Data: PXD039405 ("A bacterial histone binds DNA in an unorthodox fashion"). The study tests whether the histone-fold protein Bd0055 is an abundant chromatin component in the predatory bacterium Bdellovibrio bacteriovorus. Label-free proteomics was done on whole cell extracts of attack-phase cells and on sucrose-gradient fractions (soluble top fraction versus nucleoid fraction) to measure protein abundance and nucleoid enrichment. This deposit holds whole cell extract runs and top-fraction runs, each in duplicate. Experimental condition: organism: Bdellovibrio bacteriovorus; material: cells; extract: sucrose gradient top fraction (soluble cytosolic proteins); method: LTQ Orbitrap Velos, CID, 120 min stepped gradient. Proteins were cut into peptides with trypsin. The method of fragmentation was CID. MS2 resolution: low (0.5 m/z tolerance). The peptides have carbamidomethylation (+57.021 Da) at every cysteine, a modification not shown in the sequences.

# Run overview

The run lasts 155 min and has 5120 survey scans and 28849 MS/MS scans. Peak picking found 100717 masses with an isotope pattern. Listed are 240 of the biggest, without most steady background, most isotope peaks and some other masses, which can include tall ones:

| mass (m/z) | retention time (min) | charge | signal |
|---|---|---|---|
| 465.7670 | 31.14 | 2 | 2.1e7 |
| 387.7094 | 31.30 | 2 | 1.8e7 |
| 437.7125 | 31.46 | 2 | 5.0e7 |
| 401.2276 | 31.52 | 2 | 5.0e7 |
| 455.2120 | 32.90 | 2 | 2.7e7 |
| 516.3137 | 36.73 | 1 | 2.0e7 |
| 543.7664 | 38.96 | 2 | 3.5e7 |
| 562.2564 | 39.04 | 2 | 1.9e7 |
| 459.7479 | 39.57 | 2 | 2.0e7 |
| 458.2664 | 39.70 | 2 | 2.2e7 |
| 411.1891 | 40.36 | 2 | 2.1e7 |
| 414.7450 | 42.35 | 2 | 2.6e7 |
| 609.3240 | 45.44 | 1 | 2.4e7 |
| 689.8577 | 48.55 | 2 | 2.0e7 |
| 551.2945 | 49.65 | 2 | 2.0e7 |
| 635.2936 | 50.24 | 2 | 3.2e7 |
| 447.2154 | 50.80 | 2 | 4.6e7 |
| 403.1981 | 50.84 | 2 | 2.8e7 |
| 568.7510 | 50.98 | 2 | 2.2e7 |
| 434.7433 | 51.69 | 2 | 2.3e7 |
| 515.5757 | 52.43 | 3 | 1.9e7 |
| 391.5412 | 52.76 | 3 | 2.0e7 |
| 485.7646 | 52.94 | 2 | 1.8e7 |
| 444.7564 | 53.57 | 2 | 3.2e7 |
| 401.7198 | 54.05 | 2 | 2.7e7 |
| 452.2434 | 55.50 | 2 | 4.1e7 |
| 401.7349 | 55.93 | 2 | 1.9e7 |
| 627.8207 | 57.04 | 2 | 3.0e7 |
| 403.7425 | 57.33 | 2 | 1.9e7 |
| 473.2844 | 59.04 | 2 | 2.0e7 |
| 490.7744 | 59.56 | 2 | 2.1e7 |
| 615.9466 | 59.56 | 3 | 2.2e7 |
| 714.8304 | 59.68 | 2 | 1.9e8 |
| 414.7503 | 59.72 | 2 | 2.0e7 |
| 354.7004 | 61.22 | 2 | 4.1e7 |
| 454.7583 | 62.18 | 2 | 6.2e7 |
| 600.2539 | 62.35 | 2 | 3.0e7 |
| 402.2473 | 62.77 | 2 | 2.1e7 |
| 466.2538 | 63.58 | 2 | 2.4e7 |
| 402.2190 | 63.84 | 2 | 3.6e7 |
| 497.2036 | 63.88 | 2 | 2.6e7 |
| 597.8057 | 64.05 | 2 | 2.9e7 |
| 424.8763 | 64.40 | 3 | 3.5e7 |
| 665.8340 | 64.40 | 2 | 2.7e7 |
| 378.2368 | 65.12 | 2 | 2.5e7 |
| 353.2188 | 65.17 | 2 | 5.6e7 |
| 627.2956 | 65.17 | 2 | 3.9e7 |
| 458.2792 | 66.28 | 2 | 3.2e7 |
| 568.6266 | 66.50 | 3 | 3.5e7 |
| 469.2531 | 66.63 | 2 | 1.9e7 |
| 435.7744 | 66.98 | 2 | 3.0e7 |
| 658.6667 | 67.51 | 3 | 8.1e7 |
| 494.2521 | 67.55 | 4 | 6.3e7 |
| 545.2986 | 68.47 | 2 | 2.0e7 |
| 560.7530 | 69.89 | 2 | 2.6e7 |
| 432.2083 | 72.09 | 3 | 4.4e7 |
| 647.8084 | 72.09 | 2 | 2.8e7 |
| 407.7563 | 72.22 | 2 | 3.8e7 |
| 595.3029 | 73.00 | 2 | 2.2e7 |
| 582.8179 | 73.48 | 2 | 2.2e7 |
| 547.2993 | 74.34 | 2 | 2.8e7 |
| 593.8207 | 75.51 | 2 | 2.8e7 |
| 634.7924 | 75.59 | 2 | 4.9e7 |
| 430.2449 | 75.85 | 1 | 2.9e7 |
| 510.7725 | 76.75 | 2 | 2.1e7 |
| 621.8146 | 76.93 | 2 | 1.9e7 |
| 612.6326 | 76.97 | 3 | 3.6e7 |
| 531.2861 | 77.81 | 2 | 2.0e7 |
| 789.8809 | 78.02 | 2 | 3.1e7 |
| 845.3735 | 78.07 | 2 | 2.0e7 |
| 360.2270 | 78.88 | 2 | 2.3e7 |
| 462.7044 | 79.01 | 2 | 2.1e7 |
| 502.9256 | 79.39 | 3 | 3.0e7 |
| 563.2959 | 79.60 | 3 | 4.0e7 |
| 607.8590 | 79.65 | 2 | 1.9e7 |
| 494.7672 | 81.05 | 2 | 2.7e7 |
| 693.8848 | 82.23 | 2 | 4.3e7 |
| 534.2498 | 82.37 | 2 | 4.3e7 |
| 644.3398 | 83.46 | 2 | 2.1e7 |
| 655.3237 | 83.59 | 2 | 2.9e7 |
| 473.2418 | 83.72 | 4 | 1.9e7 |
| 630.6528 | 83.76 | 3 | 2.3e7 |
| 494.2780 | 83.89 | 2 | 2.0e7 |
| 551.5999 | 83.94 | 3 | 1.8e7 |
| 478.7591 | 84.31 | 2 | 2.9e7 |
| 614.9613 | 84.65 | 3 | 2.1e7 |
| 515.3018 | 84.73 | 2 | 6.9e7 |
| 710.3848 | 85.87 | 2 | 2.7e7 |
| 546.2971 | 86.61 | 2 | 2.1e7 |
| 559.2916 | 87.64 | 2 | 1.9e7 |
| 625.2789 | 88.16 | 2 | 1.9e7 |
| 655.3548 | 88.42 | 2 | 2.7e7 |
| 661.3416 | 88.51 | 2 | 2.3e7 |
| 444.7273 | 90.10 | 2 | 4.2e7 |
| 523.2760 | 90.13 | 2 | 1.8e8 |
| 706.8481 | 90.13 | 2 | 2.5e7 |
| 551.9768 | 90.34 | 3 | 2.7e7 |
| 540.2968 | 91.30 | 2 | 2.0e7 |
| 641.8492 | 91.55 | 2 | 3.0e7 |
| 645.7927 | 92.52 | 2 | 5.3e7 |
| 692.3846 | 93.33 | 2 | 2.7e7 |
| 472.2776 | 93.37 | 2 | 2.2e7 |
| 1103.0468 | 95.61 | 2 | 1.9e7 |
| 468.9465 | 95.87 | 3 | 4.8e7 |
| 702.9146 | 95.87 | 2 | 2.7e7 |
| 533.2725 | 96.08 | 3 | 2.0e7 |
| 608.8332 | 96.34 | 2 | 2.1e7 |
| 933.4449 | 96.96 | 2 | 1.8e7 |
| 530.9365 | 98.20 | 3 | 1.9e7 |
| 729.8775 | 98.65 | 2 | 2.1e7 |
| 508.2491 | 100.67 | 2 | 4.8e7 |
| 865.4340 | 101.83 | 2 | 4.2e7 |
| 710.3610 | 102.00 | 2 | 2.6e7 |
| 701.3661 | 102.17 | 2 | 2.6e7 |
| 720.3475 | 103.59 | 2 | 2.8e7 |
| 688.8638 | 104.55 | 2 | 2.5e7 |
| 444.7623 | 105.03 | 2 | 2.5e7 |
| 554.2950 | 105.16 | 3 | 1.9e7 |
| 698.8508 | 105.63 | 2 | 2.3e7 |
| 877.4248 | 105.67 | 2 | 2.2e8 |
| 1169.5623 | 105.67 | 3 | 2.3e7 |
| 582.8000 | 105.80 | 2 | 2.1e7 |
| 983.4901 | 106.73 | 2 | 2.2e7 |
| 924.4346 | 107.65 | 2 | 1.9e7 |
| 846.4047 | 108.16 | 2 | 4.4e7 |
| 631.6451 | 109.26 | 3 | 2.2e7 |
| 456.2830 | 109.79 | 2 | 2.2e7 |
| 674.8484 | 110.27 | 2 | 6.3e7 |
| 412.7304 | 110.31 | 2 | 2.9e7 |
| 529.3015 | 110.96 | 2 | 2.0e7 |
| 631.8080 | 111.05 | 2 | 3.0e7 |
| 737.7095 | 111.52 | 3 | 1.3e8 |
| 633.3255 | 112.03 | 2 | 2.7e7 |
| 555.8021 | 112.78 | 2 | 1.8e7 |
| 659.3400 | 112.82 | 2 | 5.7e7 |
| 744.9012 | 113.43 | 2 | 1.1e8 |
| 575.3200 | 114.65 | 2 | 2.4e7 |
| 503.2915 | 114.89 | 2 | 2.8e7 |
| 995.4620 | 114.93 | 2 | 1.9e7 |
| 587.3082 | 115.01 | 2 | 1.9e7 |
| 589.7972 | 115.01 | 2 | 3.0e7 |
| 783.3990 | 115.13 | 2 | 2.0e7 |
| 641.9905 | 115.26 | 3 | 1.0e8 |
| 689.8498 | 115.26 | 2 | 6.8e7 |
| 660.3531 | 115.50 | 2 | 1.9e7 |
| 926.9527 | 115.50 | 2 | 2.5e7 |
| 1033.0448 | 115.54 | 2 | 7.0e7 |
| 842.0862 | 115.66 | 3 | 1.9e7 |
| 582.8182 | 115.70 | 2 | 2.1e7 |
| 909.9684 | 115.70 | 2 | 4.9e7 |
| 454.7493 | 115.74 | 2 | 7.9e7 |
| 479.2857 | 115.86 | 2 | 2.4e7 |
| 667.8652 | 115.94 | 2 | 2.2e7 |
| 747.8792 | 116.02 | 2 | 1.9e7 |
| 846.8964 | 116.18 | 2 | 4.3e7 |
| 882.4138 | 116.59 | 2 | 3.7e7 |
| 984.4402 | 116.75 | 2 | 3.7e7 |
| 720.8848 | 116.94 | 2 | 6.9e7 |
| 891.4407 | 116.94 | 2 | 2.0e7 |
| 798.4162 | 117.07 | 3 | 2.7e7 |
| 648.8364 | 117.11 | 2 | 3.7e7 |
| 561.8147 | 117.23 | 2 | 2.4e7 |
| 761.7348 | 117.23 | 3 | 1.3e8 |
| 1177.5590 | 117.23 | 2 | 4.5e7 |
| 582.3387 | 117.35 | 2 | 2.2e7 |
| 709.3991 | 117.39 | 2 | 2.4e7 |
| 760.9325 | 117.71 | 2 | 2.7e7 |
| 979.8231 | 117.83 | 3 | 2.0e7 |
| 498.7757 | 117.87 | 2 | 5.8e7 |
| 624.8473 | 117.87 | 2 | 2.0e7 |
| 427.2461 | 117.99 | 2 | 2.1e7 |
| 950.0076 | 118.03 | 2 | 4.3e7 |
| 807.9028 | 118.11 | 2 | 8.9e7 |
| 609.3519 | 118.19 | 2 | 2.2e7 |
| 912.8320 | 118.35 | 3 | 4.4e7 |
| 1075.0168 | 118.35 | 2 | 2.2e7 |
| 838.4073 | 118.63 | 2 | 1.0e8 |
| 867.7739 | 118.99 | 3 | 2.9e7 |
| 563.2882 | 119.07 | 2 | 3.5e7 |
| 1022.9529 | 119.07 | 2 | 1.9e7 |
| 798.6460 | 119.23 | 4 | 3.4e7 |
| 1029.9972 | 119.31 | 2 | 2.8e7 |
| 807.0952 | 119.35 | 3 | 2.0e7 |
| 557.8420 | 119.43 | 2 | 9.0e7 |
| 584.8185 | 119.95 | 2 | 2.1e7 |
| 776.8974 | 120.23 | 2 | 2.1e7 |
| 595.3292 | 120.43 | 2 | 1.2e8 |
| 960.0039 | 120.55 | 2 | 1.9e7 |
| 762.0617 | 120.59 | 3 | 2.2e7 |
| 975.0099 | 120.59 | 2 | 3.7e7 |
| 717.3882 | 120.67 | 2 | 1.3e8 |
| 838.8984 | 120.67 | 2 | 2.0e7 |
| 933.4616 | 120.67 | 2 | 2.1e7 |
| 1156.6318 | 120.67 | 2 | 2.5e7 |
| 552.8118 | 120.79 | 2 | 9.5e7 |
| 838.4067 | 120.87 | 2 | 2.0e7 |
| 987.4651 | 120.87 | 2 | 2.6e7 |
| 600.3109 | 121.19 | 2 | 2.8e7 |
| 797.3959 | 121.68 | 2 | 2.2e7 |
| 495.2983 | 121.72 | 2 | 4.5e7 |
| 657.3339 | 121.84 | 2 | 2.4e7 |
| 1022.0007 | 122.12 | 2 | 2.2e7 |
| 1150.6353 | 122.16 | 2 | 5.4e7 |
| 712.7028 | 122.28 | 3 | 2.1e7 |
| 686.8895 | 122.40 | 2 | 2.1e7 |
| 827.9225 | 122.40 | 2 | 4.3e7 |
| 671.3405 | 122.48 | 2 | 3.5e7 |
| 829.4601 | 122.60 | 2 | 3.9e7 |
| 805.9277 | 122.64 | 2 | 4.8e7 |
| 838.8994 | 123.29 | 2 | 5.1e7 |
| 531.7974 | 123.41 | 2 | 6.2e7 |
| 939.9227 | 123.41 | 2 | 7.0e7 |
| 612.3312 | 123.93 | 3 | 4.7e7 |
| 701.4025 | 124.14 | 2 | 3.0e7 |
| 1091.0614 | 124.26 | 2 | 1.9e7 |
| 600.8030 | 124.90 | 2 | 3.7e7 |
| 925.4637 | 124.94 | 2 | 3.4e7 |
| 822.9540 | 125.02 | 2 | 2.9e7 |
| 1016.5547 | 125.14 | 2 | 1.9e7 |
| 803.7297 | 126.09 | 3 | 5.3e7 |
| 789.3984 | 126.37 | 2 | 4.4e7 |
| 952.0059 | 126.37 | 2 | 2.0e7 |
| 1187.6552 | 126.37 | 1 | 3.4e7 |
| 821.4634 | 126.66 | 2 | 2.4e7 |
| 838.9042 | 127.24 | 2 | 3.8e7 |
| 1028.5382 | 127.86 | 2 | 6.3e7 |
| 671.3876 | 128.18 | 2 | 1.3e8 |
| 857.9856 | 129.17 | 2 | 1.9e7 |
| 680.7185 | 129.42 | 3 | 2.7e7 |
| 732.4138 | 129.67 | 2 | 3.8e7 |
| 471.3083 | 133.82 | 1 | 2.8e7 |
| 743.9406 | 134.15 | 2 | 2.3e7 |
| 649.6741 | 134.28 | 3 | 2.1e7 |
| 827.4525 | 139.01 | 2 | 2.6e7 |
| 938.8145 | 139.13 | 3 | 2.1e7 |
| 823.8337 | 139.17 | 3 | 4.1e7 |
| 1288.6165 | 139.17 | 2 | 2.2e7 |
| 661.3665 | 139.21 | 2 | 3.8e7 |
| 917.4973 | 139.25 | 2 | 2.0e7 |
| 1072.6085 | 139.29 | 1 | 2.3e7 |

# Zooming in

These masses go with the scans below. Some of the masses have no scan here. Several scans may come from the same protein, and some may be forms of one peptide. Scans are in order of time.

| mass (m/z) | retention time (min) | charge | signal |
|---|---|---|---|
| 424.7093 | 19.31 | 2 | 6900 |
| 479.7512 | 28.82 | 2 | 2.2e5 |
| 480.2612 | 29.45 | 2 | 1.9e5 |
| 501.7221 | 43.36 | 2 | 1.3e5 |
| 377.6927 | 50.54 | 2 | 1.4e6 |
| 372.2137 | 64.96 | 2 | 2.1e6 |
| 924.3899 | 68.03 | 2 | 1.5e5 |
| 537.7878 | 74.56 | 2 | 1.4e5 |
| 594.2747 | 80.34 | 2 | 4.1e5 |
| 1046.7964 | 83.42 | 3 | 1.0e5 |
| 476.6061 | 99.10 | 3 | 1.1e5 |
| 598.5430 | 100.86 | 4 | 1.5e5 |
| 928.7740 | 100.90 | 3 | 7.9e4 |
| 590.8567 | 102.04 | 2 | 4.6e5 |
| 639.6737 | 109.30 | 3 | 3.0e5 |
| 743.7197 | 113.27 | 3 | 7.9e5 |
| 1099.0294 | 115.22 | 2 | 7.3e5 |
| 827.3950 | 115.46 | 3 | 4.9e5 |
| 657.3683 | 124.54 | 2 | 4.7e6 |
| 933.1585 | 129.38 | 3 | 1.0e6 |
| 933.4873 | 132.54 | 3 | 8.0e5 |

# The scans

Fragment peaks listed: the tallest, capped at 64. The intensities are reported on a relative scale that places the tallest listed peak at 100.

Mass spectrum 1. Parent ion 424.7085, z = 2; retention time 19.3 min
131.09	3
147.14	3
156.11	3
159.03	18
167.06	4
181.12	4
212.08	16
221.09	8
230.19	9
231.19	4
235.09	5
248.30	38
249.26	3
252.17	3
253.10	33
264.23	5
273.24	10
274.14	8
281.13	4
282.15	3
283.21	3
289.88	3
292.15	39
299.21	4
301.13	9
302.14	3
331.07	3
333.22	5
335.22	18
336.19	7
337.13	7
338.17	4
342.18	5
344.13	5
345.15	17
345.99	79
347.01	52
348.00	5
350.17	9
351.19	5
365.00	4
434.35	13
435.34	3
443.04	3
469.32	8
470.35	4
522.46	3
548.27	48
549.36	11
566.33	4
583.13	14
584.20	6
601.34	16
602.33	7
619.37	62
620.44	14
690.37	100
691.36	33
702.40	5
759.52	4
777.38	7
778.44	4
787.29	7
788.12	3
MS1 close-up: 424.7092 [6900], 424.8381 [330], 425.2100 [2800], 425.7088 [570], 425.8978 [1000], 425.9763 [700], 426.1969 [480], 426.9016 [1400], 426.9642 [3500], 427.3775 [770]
Top hit: ASAANADTK
Estimated confidence: near certain
Fragment ions: 147.14 [y1], 248.30 [y2], 434.35 [y4], 548.27 [y5], 619.37 [y6], 690.37 [y7], 345.99 [y7(2+)], 777.38 [y8], 159.03 [b2], 230.19 [b3], 301.13 [b4], 601.34 [b7], 702.40 [b8], 345.15 [y3-H2O], 759.52 [y8-H2O], 212.08 [b3-H2O], 283.21 [b4-H2O], 469.32 [b6-NH3], 583.13 [b7-H2O], 131.09 [a2], 273.24 [a4], 435.34 [y4 M+1], 549.36 [y5 M+1], 620.44 [y6 M+1], 691.36 [y7 M+1], 778.44 [y8 M+1]

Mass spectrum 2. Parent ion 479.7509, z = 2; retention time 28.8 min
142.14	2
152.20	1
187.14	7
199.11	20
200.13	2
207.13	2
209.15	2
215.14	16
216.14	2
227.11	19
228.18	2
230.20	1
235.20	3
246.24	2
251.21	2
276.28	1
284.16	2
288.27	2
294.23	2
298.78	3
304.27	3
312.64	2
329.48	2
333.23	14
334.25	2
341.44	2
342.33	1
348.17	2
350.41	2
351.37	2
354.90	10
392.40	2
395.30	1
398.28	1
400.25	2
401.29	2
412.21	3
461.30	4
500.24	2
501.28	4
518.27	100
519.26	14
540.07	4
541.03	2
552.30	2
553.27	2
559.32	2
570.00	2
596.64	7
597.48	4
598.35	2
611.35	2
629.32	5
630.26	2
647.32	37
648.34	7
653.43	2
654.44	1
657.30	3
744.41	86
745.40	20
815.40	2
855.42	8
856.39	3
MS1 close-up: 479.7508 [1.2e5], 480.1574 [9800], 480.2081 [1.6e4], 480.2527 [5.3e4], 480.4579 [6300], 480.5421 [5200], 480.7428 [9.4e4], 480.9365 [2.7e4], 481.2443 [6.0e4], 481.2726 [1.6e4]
Top hit: LTPEGQGTR
Estimated confidence: near certain
Fragment ions: 333.23 [y3], 461.30 [y4], 518.27 [y5], 647.32 [y6], 744.41 [y7], 215.14 [b2], 501.28 [y5-NH3], 629.32 [y6-H2O], 187.14 [a2], 284.16 [a3], 519.26 [y5 M+1], 648.34 [y6 M+1], 745.40 [y7 M+1]

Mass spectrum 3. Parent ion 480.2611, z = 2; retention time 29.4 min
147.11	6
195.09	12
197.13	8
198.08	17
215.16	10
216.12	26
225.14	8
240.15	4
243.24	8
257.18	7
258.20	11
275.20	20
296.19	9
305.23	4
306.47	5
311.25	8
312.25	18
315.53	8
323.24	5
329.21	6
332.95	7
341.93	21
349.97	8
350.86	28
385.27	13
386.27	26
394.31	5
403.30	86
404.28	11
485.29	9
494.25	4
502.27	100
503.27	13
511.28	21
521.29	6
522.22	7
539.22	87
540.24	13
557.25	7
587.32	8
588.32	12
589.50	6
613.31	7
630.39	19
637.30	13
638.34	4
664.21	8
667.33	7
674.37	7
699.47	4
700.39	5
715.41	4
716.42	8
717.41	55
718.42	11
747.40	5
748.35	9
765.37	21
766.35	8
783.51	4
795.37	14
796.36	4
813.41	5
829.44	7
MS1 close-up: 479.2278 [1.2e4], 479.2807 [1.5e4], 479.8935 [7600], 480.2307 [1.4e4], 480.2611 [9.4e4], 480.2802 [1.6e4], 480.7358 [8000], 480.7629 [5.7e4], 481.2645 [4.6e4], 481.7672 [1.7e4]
Top hit: ELSQVQQK
Estimated confidence: near certain
Fragment ions: 147.11 [y1], 275.20 [y2], 403.30 [y3], 502.27 [y4], 630.39 [y5], 717.41 [y6], 243.24 [b2], 557.25 [b5], 813.41 [b7], 257.18 [y2-H2O], 258.20 [y2-NH3], 385.27 [y3-H2O], 386.27 [y3-NH3], 485.29 [y4-NH3], 613.31 [y5-NH3], 699.47 [y6-H2O], 700.39 [y6-NH3], 225.14 [b2-H2O], 312.25 [b3-H2O], 539.22 [b5-H2O], 667.33 [b6-H2O], 795.37 [b7-H2O], 215.16 [a2], 404.28 [y3 M+1], 503.27 [y4 M+1], 718.42 [y6 M+1]

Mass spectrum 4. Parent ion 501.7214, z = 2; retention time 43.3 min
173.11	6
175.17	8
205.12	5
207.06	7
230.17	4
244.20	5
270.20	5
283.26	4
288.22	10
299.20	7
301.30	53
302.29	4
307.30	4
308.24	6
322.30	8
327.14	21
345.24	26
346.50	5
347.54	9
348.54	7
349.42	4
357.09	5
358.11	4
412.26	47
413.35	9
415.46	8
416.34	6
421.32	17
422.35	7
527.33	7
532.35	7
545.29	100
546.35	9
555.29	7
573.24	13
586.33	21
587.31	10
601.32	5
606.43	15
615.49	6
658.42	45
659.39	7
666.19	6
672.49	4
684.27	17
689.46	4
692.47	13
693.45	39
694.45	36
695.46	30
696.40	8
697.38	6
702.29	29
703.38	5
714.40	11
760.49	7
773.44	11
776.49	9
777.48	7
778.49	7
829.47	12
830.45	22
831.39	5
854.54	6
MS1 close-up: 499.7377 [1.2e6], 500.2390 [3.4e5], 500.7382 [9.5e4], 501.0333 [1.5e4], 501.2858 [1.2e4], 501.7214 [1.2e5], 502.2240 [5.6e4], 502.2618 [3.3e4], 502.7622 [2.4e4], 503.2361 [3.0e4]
Top hit: unknown

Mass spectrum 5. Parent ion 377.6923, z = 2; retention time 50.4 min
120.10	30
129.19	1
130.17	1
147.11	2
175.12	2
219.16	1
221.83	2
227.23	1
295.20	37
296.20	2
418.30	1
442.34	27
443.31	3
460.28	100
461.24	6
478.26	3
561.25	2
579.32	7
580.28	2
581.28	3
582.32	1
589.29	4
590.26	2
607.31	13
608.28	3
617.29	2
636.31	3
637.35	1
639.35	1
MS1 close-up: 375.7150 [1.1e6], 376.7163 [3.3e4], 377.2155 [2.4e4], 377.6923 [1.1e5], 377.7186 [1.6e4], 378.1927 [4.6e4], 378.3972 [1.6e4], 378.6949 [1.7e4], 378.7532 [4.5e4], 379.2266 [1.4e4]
Top hit: unidentified

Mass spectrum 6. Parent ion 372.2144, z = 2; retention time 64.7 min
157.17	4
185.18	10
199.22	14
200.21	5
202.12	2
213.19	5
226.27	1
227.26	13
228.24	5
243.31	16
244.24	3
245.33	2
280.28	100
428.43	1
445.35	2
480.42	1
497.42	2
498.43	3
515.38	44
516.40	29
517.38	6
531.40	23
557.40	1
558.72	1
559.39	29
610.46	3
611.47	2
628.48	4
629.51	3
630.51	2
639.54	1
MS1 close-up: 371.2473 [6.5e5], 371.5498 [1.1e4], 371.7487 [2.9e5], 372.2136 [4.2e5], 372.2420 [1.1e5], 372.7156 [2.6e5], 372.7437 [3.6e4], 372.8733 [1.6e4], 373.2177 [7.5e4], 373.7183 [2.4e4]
Top hit: unknown

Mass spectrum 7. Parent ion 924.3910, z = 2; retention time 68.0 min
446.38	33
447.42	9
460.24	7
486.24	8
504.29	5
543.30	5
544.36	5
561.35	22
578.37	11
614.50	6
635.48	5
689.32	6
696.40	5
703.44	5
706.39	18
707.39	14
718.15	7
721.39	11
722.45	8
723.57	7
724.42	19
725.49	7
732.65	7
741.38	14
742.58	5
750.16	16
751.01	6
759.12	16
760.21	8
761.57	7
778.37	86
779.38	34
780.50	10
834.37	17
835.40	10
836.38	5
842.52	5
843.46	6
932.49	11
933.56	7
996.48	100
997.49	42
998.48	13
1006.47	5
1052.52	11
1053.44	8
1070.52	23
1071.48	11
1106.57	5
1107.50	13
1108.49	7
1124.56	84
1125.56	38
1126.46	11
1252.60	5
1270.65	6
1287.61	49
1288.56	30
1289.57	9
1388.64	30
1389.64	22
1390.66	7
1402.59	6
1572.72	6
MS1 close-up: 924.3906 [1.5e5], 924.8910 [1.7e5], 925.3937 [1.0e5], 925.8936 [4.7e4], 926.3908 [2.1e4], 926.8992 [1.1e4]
Top hit: MAEQTYQAM(ox)GCDGLTR
Estimated confidence: near certain
Fragment ions: 446.38 [y4], 721.39 [y6], 778.37 [y7], 996.48 [y9], 1124.56 [y10], 1287.61 [y11], 1388.64 [y12], 759.12 [y13(2+)], 460.24 [b4], 724.42 [b6], 1070.52 [b9], 1402.59 [b12], 1572.72 [b14], 703.44 [y6-H2O], 1106.57 [y10-H2O], 1107.50 [y10-NH3], 543.30 [b5-H2O], 706.39 [b6-H2O], 834.37 [b7-H2O], 1052.52 [b9-H2O], 696.40 [a6], 561.35 [b5 or y5], 447.42 [y4 M+1], 725.49 [b6 M+1], 779.38 [y7 M+1], 997.49 [y9 M+1], 1071.48 [b9 M+1], 1108.49 [y10-NH3 M+1], 1125.56 [y10 M+1], 1288.56 [y11 M+1], 1389.64 [y12 M+1]

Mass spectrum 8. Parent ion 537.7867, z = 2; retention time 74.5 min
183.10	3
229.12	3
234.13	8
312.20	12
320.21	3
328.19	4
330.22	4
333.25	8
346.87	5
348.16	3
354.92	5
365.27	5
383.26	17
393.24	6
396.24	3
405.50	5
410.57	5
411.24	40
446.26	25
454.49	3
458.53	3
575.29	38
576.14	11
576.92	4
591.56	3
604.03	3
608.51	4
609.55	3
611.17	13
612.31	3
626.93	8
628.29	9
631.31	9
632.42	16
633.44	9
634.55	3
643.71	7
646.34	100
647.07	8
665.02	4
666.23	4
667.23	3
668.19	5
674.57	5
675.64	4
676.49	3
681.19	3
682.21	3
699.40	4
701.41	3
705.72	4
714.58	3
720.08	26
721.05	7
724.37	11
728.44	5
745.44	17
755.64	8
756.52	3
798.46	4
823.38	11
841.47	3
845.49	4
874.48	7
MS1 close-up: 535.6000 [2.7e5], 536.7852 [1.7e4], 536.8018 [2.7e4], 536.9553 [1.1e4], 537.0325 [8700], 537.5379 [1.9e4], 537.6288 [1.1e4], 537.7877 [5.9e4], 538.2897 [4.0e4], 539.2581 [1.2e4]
Top hit: EAEVAELVSK
Estimated confidence: near certain
Fragment ions: 234.13 [y2], 333.25 [y3], 446.26 [y4], 575.29 [y5], 646.34 [y6], 745.44 [y7], 874.48 [y8], 330.22 [b3], 841.47 [b8], 628.29 [y6-H2O], 728.44 [y7-NH3], 183.10 [b2-H2O], 312.20 [b3-H2O], 411.24 [b4-H2O], 611.17 [b6-H2O], 724.37 [b7-H2O], 823.38 [b8-H2O], 576.14 [y5 M+1], 612.31 [b6-H2O M+1]

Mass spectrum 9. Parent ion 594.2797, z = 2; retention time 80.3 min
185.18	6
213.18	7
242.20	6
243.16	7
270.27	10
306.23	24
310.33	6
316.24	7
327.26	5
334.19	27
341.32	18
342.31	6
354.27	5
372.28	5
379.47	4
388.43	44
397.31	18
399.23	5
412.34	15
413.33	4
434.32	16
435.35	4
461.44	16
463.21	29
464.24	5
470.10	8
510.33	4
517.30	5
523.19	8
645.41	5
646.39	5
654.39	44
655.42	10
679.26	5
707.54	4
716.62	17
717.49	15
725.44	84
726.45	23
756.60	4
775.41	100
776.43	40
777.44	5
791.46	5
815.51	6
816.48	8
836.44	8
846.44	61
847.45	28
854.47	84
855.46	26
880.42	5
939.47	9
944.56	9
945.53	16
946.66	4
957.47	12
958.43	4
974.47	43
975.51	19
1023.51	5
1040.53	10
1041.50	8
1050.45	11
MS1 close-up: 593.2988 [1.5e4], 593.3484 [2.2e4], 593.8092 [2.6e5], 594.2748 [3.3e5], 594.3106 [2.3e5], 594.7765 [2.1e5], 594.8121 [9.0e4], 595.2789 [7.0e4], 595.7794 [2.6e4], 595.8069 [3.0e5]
Top hit: M(ox)WEASGLSYK
Estimated confidence: very likely
Fragment ions: 310.33 [y2], 397.31 [y3], 510.33 [y4], 654.39 [y6], 725.44 [y7], 854.47 [y8], 1040.53 [y9], 334.19 [b2], 463.21 [b3], 791.46 [b7], 1041.50 [b9], 707.54 [y7-H2O], 836.44 [y8-H2O], 316.24 [b2-H2O], 306.23 [a2], 464.24 [b3 M+1], 655.42 [y6 M+1], 726.45 [y7 M+1], 855.46 [y8 M+1]

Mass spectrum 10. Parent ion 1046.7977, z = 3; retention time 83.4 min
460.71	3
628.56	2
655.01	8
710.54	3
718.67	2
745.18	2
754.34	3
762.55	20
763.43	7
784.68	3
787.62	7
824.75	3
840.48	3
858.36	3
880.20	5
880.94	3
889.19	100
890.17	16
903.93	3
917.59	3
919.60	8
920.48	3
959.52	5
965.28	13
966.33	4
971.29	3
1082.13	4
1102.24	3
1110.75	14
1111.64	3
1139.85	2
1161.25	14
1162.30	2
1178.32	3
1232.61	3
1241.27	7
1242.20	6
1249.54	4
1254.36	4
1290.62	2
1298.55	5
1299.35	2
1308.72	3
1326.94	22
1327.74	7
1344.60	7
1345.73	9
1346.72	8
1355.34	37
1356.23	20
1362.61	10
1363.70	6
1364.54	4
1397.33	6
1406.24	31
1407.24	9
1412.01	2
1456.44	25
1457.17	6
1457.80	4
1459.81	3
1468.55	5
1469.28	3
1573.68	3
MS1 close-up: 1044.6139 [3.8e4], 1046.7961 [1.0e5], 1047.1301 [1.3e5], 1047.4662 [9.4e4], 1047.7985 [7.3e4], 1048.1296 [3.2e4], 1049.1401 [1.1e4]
Top hit: NLTTGGNCTGASDIPGVSQCGGDSEVERN(deam)GK
Estimated confidence: very likely
Fragment ions: 1308.72 [y12], 762.55 [y14(2+)], 840.48 [y16(2+)], 889.19 [y17(2+)], 1082.13 [y21(2+)], 1161.25 [y23(2+)], 1241.27 [y24(2+)], 1326.94 [y26(2+)], 1355.34 [y27(2+)], 1456.44 [y29(2+)], 1249.54 [b13], 1362.61 [b14], 1459.81 [b15], 1290.62 [y12-H2O], 965.28 [y29-H2O(3+)], 959.52 [b10-NH3], 1345.73 [b14-NH3], 1110.75 [y22(2+) or b23(2+)], 1346.72 [b14-NH3 M+1], 1363.70 [b14 M+1]

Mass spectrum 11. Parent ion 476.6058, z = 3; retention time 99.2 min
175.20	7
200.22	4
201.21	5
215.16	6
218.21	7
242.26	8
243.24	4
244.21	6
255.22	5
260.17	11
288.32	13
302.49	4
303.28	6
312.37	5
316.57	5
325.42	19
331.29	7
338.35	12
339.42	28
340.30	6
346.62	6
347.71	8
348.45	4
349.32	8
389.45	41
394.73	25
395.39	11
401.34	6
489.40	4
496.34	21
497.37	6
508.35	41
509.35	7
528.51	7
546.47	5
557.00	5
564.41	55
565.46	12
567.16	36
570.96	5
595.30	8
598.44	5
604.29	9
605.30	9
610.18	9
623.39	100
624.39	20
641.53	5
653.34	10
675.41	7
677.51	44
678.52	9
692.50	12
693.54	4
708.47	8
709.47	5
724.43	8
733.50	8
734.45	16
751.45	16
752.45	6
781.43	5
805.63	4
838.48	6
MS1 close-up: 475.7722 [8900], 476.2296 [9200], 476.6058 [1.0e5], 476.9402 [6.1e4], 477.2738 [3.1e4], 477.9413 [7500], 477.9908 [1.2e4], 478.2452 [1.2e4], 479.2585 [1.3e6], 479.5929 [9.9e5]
Top hit: LHSLLLQDGYLR
Estimated confidence: near certain
Fragment ions: 175.20 [y1], 288.32 [y2], 508.35 [y4], 623.39 [y5], 751.45 [y6], 338.35 [b3], 564.41 [b5], 677.51 [b6], 339.42 [b6(2+)], 805.63 [b7], 570.96 [b10(2+)], 605.30 [y5-H2O], 734.45 [y6-NH3], 509.35 [y4 M+1], 565.46 [b5 M+1], 624.39 [y5 M+1], 678.52 [b6 M+1], 752.45 [y6 M+1]

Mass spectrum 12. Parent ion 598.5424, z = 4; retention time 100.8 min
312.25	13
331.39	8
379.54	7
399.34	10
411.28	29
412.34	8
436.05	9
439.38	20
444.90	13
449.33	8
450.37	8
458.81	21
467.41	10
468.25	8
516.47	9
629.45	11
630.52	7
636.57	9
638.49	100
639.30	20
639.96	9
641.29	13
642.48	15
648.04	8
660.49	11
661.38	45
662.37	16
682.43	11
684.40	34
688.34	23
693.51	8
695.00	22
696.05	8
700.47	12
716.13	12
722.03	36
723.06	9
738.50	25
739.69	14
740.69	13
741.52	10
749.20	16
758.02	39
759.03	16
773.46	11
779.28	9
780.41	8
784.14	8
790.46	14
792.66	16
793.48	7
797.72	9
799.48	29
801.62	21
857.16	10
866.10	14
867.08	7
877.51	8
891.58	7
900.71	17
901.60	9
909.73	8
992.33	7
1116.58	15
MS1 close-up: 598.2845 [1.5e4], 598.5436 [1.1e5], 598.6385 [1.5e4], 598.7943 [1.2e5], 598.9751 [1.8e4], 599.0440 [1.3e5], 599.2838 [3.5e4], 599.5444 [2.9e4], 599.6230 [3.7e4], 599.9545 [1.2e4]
Top hit: DLTHVVNHSLPWDSESYVHR
Estimated confidence: near certain
Fragment ions: 312.25 [y2], 411.28 [y3], 661.38 [y5], 331.39 [y5(2+)], 790.46 [y6], 877.51 [y7], 992.33 [y8], 638.49 [y10(2+)], 695.00 [y11(2+)], 738.50 [y12(2+)], 722.03 [y18(3+)], 779.28 [b7], 458.81 [b8(2+)], 1116.58 [b10], 700.47 [b12(2+)], 758.02 [b13(2+)], 801.62 [b14(2+)], 866.10 [b15(2+)], 909.73 [b16(2+)], 449.33 [b4-H2O], 857.16 [b15-H2O(2+)], 439.38 [y7(2+) or a4], 467.41 [b4 or b12(3+)], 412.34 [y3 M+1], 662.37 [y5 M+1]

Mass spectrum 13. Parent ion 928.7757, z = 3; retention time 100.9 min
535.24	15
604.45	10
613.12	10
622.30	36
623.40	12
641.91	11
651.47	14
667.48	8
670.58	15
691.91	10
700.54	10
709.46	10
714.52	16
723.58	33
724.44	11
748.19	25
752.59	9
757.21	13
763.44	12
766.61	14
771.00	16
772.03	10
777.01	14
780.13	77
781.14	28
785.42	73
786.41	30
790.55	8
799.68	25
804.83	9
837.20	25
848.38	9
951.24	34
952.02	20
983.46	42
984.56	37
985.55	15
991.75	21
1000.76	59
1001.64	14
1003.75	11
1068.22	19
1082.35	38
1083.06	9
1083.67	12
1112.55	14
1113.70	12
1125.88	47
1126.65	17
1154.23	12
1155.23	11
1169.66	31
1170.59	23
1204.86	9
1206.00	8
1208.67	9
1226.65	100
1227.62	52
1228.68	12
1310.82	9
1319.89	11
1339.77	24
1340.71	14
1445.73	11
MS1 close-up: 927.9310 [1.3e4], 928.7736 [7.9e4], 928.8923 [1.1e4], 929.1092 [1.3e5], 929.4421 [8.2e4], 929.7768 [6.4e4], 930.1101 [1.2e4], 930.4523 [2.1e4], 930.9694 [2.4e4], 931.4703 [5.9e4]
Top hit: ASEHIIEM(ox)GPGSGYLGGEVVYSGTTEK
Estimated confidence: near certain
Fragment ions: 535.24 [y5], 622.30 [y6], 785.42 [y7], 983.46 [y9], 1112.55 [y10], 1169.66 [y11], 1226.65 [y12], 1339.77 [y13], 670.58 [y13(2+)], 651.47 [b6], 641.91 [b13(2+)], 1445.73 [b14], 723.58 [b14(2+)], 780.13 [b15(2+)], 837.20 [b17(2+)], 951.24 [b19(2+)], 1000.76 [b20(2+)], 1082.35 [b21(2+)], 1125.88 [b22(2+)], 1154.23 [b23(2+)], 1204.86 [b24(2+)], 1319.89 [b26(2+)], 714.52 [b14-H2O(2+)], 991.75 [b20-H2O(2+)], 1310.82 [b26-H2O(2+)], 623.40 [y6 M+1], 786.41 [y7 M+1], 1113.70 [y10 M+1], 1170.59 [y11 M+1], 1227.62 [y12 M+1], 1340.71 [y13 M+1]

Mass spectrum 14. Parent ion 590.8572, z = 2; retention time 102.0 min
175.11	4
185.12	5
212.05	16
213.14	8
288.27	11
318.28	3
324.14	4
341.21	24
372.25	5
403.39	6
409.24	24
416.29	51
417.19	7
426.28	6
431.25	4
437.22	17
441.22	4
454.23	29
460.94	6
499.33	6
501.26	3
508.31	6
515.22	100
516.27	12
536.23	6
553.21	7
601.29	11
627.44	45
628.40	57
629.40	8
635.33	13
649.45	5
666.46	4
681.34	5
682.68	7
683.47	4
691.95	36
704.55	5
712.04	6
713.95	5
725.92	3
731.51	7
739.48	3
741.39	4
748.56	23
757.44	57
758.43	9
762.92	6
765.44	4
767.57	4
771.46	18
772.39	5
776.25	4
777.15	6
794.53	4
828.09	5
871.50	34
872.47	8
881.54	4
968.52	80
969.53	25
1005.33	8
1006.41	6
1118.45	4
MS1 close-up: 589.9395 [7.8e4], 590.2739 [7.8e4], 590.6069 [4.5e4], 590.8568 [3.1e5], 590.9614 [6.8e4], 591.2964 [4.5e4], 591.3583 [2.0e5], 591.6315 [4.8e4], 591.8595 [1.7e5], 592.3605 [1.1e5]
Top hit: IVPNELVQLR
Estimated confidence: near certain
Fragment ions: 175.11 [y1], 288.27 [y2], 416.29 [y3], 515.22 [y4], 628.40 [y5], 757.44 [y6], 871.50 [y7], 968.52 [y8], 213.14 [b2], 553.21 [b5], 666.46 [b6], 765.44 [b7], 739.48 [y6-H2O], 536.23 [b5-NH3], 748.56 [b7-NH3], 185.12 [a2], 417.19 [y3 M+1], 516.27 [y4 M+1], 629.40 [y5 M+1], 758.43 [y6 M+1], 872.47 [y7 M+1], 969.53 [y8 M+1]

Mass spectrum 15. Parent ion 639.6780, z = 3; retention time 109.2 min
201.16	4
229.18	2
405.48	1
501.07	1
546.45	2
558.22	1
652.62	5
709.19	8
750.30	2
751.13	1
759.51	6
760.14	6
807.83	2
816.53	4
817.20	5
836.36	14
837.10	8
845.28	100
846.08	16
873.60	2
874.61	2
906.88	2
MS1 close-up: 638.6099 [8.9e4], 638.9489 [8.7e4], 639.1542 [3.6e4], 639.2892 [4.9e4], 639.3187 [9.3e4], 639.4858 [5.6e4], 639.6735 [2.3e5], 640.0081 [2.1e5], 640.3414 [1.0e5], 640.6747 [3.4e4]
Top hit: DLGNTLVIVEHDHDVIK
Estimated confidence: very likely
Fragment ions: 546.45 [y9(2+)], 652.62 [y11(2+)], 709.19 [y12(2+)], 759.51 [y13(2+)], 816.53 [y14(2+)], 845.28 [y15(2+)], 229.18 [b2], 201.16 [a2], 836.36 [y15-H2O(2+) or y15-NH3(2+)]

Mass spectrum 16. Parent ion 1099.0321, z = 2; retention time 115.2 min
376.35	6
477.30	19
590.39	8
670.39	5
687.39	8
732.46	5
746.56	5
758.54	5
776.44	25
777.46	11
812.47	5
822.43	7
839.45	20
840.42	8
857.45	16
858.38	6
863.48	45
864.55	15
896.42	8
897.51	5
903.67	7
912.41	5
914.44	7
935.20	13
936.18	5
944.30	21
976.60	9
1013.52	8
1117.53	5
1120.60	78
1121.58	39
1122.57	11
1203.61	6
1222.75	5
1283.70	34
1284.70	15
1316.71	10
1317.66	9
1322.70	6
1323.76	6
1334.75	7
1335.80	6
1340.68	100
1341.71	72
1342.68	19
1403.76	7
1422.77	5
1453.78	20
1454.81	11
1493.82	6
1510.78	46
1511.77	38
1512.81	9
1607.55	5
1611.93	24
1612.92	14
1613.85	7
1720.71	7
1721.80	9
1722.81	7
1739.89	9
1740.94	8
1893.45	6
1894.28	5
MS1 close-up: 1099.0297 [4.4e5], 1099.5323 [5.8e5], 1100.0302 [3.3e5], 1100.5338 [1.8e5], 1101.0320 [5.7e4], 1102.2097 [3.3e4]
Top hit: FYM(ox)QTGLGYGSLSGEITAGTK
Estimated confidence: near certain
Fragment ions: 376.35 [y4], 477.30 [y5], 590.39 [y6], 776.44 [y8], 863.48 [y9], 976.60 [y10], 1120.60 [y12], 1283.70 [y13], 1340.68 [y14], 1453.78 [y15], 1510.78 [y16], 1611.93 [y17], 1739.89 [y18], 944.30 [y19(2+)], 687.39 [b5], 857.45 [b7], 914.44 [b8], 1334.75 [b12], 1720.71 [b16], 758.54 [y8-H2O], 1322.70 [y14-H2O], 1323.76 [y14-NH3], 1493.82 [y16-NH3], 935.20 [y19-H2O(2+)], 670.39 [b5-NH3], 839.45 [b7-H2O], 896.42 [b8-H2O], 1117.53 [b10-NH3], 1203.61 [b11-H2O], 1316.71 [b12-H2O], 1403.76 [b13-H2O], 777.46 [y8 M+1], 858.38 [b7 M+1], 864.55 [y9 M+1], 1121.58 [y12 M+1], 1284.70 [y13 M+1], 1317.66 [b12-H2O M+1], 1335.80 [b12 M+1], 1341.71 [y14 M+1], 1454.81 [y15 M+1], 1511.77 [y16 M+1], 1612.92 [y17 M+1], 1740.94 [y18 M+1]

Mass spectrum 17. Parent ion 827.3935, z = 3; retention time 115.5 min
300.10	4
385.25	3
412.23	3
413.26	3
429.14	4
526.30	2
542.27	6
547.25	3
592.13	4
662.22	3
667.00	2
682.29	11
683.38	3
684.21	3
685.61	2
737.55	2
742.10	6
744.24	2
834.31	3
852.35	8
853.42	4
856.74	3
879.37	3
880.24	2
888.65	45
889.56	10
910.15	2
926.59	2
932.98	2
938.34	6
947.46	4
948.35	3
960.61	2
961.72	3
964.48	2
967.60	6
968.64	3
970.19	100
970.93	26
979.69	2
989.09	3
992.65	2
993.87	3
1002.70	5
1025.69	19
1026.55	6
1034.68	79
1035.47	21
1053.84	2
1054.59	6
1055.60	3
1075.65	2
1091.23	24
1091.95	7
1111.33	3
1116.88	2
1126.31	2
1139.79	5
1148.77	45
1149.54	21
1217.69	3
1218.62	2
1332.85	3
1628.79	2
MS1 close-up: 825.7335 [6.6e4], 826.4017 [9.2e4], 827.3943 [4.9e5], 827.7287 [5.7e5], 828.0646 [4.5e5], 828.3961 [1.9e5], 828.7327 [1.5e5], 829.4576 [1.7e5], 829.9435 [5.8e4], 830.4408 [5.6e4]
Top hit: ALDIEYM(ox)PAQDYSGLDGVEHIK
Estimated confidence: near certain
Fragment ions: 526.30 [y4], 682.29 [y6], 967.60 [y9], 1054.59 [y10], 1217.69 [y11], 667.00 [y12(2+)], 1628.79 [y15], 888.65 [y16(2+)], 970.19 [y17(2+)], 1034.68 [y18(2+)], 1091.23 [y19(2+)], 1148.77 [y20(2+)], 300.10 [b3], 413.26 [b4], 542.27 [b5], 852.35 [b7], 879.37 [y16-H2O(2+)], 1025.69 [y18-H2O(2+)], 385.25 [a4], 683.38 [y6 M+1], 853.42 [b7 M+1], 968.64 [y9 M+1], 1055.60 [y10 M+1], 1218.62 [y11 M+1]

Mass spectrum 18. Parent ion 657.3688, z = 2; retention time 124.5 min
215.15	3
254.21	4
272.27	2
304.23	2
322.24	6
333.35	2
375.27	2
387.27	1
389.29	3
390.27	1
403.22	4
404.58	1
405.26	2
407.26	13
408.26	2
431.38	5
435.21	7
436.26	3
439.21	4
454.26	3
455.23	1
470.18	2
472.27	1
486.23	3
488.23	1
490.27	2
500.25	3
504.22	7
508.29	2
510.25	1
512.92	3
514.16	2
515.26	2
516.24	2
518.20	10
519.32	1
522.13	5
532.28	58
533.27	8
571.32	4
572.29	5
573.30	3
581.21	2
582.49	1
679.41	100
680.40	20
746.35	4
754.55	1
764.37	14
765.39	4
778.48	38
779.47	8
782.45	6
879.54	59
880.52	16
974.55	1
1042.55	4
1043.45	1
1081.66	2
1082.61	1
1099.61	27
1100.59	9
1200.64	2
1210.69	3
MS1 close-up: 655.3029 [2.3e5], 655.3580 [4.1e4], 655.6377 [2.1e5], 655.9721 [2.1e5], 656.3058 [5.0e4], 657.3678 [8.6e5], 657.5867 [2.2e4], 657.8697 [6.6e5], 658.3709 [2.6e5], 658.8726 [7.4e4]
Top hit: LTGYTVFPIFR
Estimated confidence: near certain
Fragment ions: 322.24 [y2], 532.28 [y4], 679.41 [y5], 778.48 [y6], 879.54 [y7], 1042.55 [y8], 1099.61 [y9], 215.15 [b2], 782.45 [b7], 515.26 [y4-NH3], 1081.66 [y9-H2O], 254.21 [b3-H2O], 518.20 [b5-H2O], 764.37 [b7-H2O], 974.55 [b9-H2O], 407.26 [a4], 508.29 [a5], 519.32 [b5-H2O M+1], 533.27 [y4 M+1], 680.40 [y5 M+1], 765.39 [b7-H2O M+1], 779.47 [y6 M+1], 880.52 [y7 M+1], 1043.45 [y8 M+1], 1100.59 [y9 M+1]

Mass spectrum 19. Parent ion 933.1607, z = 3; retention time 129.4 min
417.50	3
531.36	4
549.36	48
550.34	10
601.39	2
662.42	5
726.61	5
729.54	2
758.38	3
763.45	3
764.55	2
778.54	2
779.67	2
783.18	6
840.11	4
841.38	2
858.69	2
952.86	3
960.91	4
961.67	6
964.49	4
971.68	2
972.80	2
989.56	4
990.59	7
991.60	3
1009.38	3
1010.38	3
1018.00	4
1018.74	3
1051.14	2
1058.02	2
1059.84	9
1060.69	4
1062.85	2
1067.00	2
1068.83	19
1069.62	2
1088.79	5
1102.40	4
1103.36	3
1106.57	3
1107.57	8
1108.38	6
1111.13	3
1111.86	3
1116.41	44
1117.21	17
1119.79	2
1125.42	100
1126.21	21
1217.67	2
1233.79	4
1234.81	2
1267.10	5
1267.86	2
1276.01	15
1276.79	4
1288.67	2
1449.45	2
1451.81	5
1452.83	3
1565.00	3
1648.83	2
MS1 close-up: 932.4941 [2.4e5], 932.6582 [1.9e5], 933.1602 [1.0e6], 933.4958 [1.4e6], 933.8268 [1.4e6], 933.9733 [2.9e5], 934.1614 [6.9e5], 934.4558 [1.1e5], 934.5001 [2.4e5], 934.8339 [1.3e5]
Top hit: VDFFIRPNGELYINEINTIPGFTK
Estimated confidence: near certain
Fragment ions: 549.36 [y5], 662.42 [y6], 763.45 [y7], 990.59 [y9], 1119.79 [y10], 1233.79 [y11], 1088.79 [y19(2+)], 778.54 [b6], 989.56 [b8], 1288.67 [b11], 1451.81 [b12], 726.61 [b12(2+)], 1565.00 [b13], 783.18 [b13(2+)], 840.11 [b14(2+)], 1018.00 [b17(2+)], 1068.83 [b18(2+)], 1125.42 [b19(2+)], 1276.01 [b22(2+)], 531.36 [y5-H2O], 1059.84 [b18-H2O(2+)], 1116.41 [b19-H2O(2+)], 550.34 [y5 M+1], 991.60 [y9 M+1], 1234.81 [y11 M+1], 1452.83 [b12 M+1]

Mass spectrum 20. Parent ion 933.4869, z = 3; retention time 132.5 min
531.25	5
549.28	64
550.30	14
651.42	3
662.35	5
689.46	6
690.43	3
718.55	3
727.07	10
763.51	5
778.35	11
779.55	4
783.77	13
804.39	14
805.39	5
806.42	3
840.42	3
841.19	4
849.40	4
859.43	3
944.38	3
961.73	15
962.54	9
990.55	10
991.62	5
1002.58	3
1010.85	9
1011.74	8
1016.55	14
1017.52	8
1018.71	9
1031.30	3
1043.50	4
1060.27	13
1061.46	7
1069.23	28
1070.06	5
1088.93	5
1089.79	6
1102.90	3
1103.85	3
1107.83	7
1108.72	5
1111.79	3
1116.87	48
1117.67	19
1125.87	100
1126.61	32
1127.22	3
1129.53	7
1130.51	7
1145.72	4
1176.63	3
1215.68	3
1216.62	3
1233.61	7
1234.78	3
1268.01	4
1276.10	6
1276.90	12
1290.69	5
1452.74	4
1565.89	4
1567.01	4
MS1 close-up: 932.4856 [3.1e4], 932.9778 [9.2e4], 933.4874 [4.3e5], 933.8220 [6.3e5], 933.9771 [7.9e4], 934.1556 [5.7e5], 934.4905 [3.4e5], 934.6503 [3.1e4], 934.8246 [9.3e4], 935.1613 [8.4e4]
Compared with scan 19, this peptide measures about 0.98 Da heavier. Recurring here: scan 19's b18(2+), b19(2+), b22(2+), y5, y6, y7, y9 and y11.
Top hit: VDFFIRPN(deam)GELYINEINTIPGFTK
Estimated confidence: very likely
Fragment ions: 549.28 [y5], 662.35 [y6], 763.51 [y7], 990.55 [y9], 1233.61 [y11], 1010.85 [y18(2+)], 1145.72 [y20(2+)], 778.35 [b6], 1176.63 [b10], 1452.74 [b12], 727.07 [b12(2+)], 1565.89 [b13], 783.77 [b13(2+)], 840.42 [b14(2+)], 961.73 [b16(2+)], 1018.71 [b17(2+)], 1069.23 [b18(2+)], 1125.87 [b19(2+)], 1276.10 [b22(2+)], 531.25 [y5-H2O], 859.43 [y8-H2O], 1215.68 [y11-H2O], 1060.27 [b18-H2O(2+)], 550.30 [y5 M+1], 779.55 [b6 M+1], 991.62 [y9 M+1], 1234.78 [y11 M+1], 1567.01 [b13 M+1]

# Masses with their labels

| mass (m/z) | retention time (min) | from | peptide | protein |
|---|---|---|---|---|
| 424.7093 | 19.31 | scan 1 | ASAANADTK | Outer membrane protein beta-barrel domain-containing protein (Q6MIH7) |
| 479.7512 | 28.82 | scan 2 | LTPEGQGTR | Polyketide cyclase (Q6MH82) |
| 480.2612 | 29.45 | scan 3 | ELSQVQQK | uvrA |
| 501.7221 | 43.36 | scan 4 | unknown | - |
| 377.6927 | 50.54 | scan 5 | unknown | - |
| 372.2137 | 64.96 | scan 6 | unknown | - |
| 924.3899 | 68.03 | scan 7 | MAEQTYQAM(ox)GCDGLTR | ddl |
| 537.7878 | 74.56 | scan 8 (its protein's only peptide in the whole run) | EAEVAELVSK | Putative transcriptional regulator, LuxR family (Q6MM22) (rests on one peptide) |
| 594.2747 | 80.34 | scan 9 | M(ox)WEASGLSYK | ddl |
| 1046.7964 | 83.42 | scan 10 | NLTTGGNCTGASDIPGVSQCGGDSEVERN(deam)GK | Outer membrane protein beta-barrel domain-containing protein (Q6MIH7) |
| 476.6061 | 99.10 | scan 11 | LHSLLLQDGYLR | uvrA |
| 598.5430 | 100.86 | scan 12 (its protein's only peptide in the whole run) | DLTHVVNHSLPWDSESYVHR | deaD (rests on one peptide) |
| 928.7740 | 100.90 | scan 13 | ASEHIIEM(ox)GPGSGYLGGEVVYSGTTEK | uvrA |
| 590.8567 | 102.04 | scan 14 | IVPNELVQLR | Polyketide cyclase (Q6MH82) |
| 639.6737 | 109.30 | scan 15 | DLGNTLVIVEHDHDVIK | uvrA |
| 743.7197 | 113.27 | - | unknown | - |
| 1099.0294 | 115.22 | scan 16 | FYM(ox)QTGLGYGSLSGEITAGTK | Outer membrane protein beta-barrel domain-containing protein (Q6MIH7) |
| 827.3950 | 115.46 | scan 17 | ALDIEYM(ox)PAQDYSGLDGVEHIK | uvrA |
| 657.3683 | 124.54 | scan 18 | LTGYTVFPIFR | Outer membrane protein beta-barrel domain-containing protein (Q6MIH7) |
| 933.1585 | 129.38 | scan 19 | VDFFIRPNGELYINEINTIPGFTK | ddl |
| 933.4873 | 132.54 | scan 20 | VDFFIRPN(deam)GELYINEINTIPGFTK | ddl |

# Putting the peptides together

- Scans 1, 10, 16 and 18: 4 peptides of Outer membrane protein beta-barrel domain-containing protein (Bd3180, Q6MIH7). These scans cover residues 66-74, 121-131, 142-162 and 203-233 of its 252 residues.
- Scans 2 and 14: 2 peptides of Polyketide cyclase (Bd3674, Q6MH82). These scans cover residues 98-107 and 124-132 of its 176 residues.
- Scans 3, 11, 13, 15 and 17: 5 peptides of UvrABC system protein A (uvrA, Q6MRC9). These scans cover residues 166-177, 570-613, 698-719 and 879-886 of its 982 residues.
- Scans 7, 9, 19 and 20: 3 peptides of D-alanine--D-alanine ligase (ddl, Q6MQ94). These scans cover residues 284-323 and 330-339 of its 365 residues.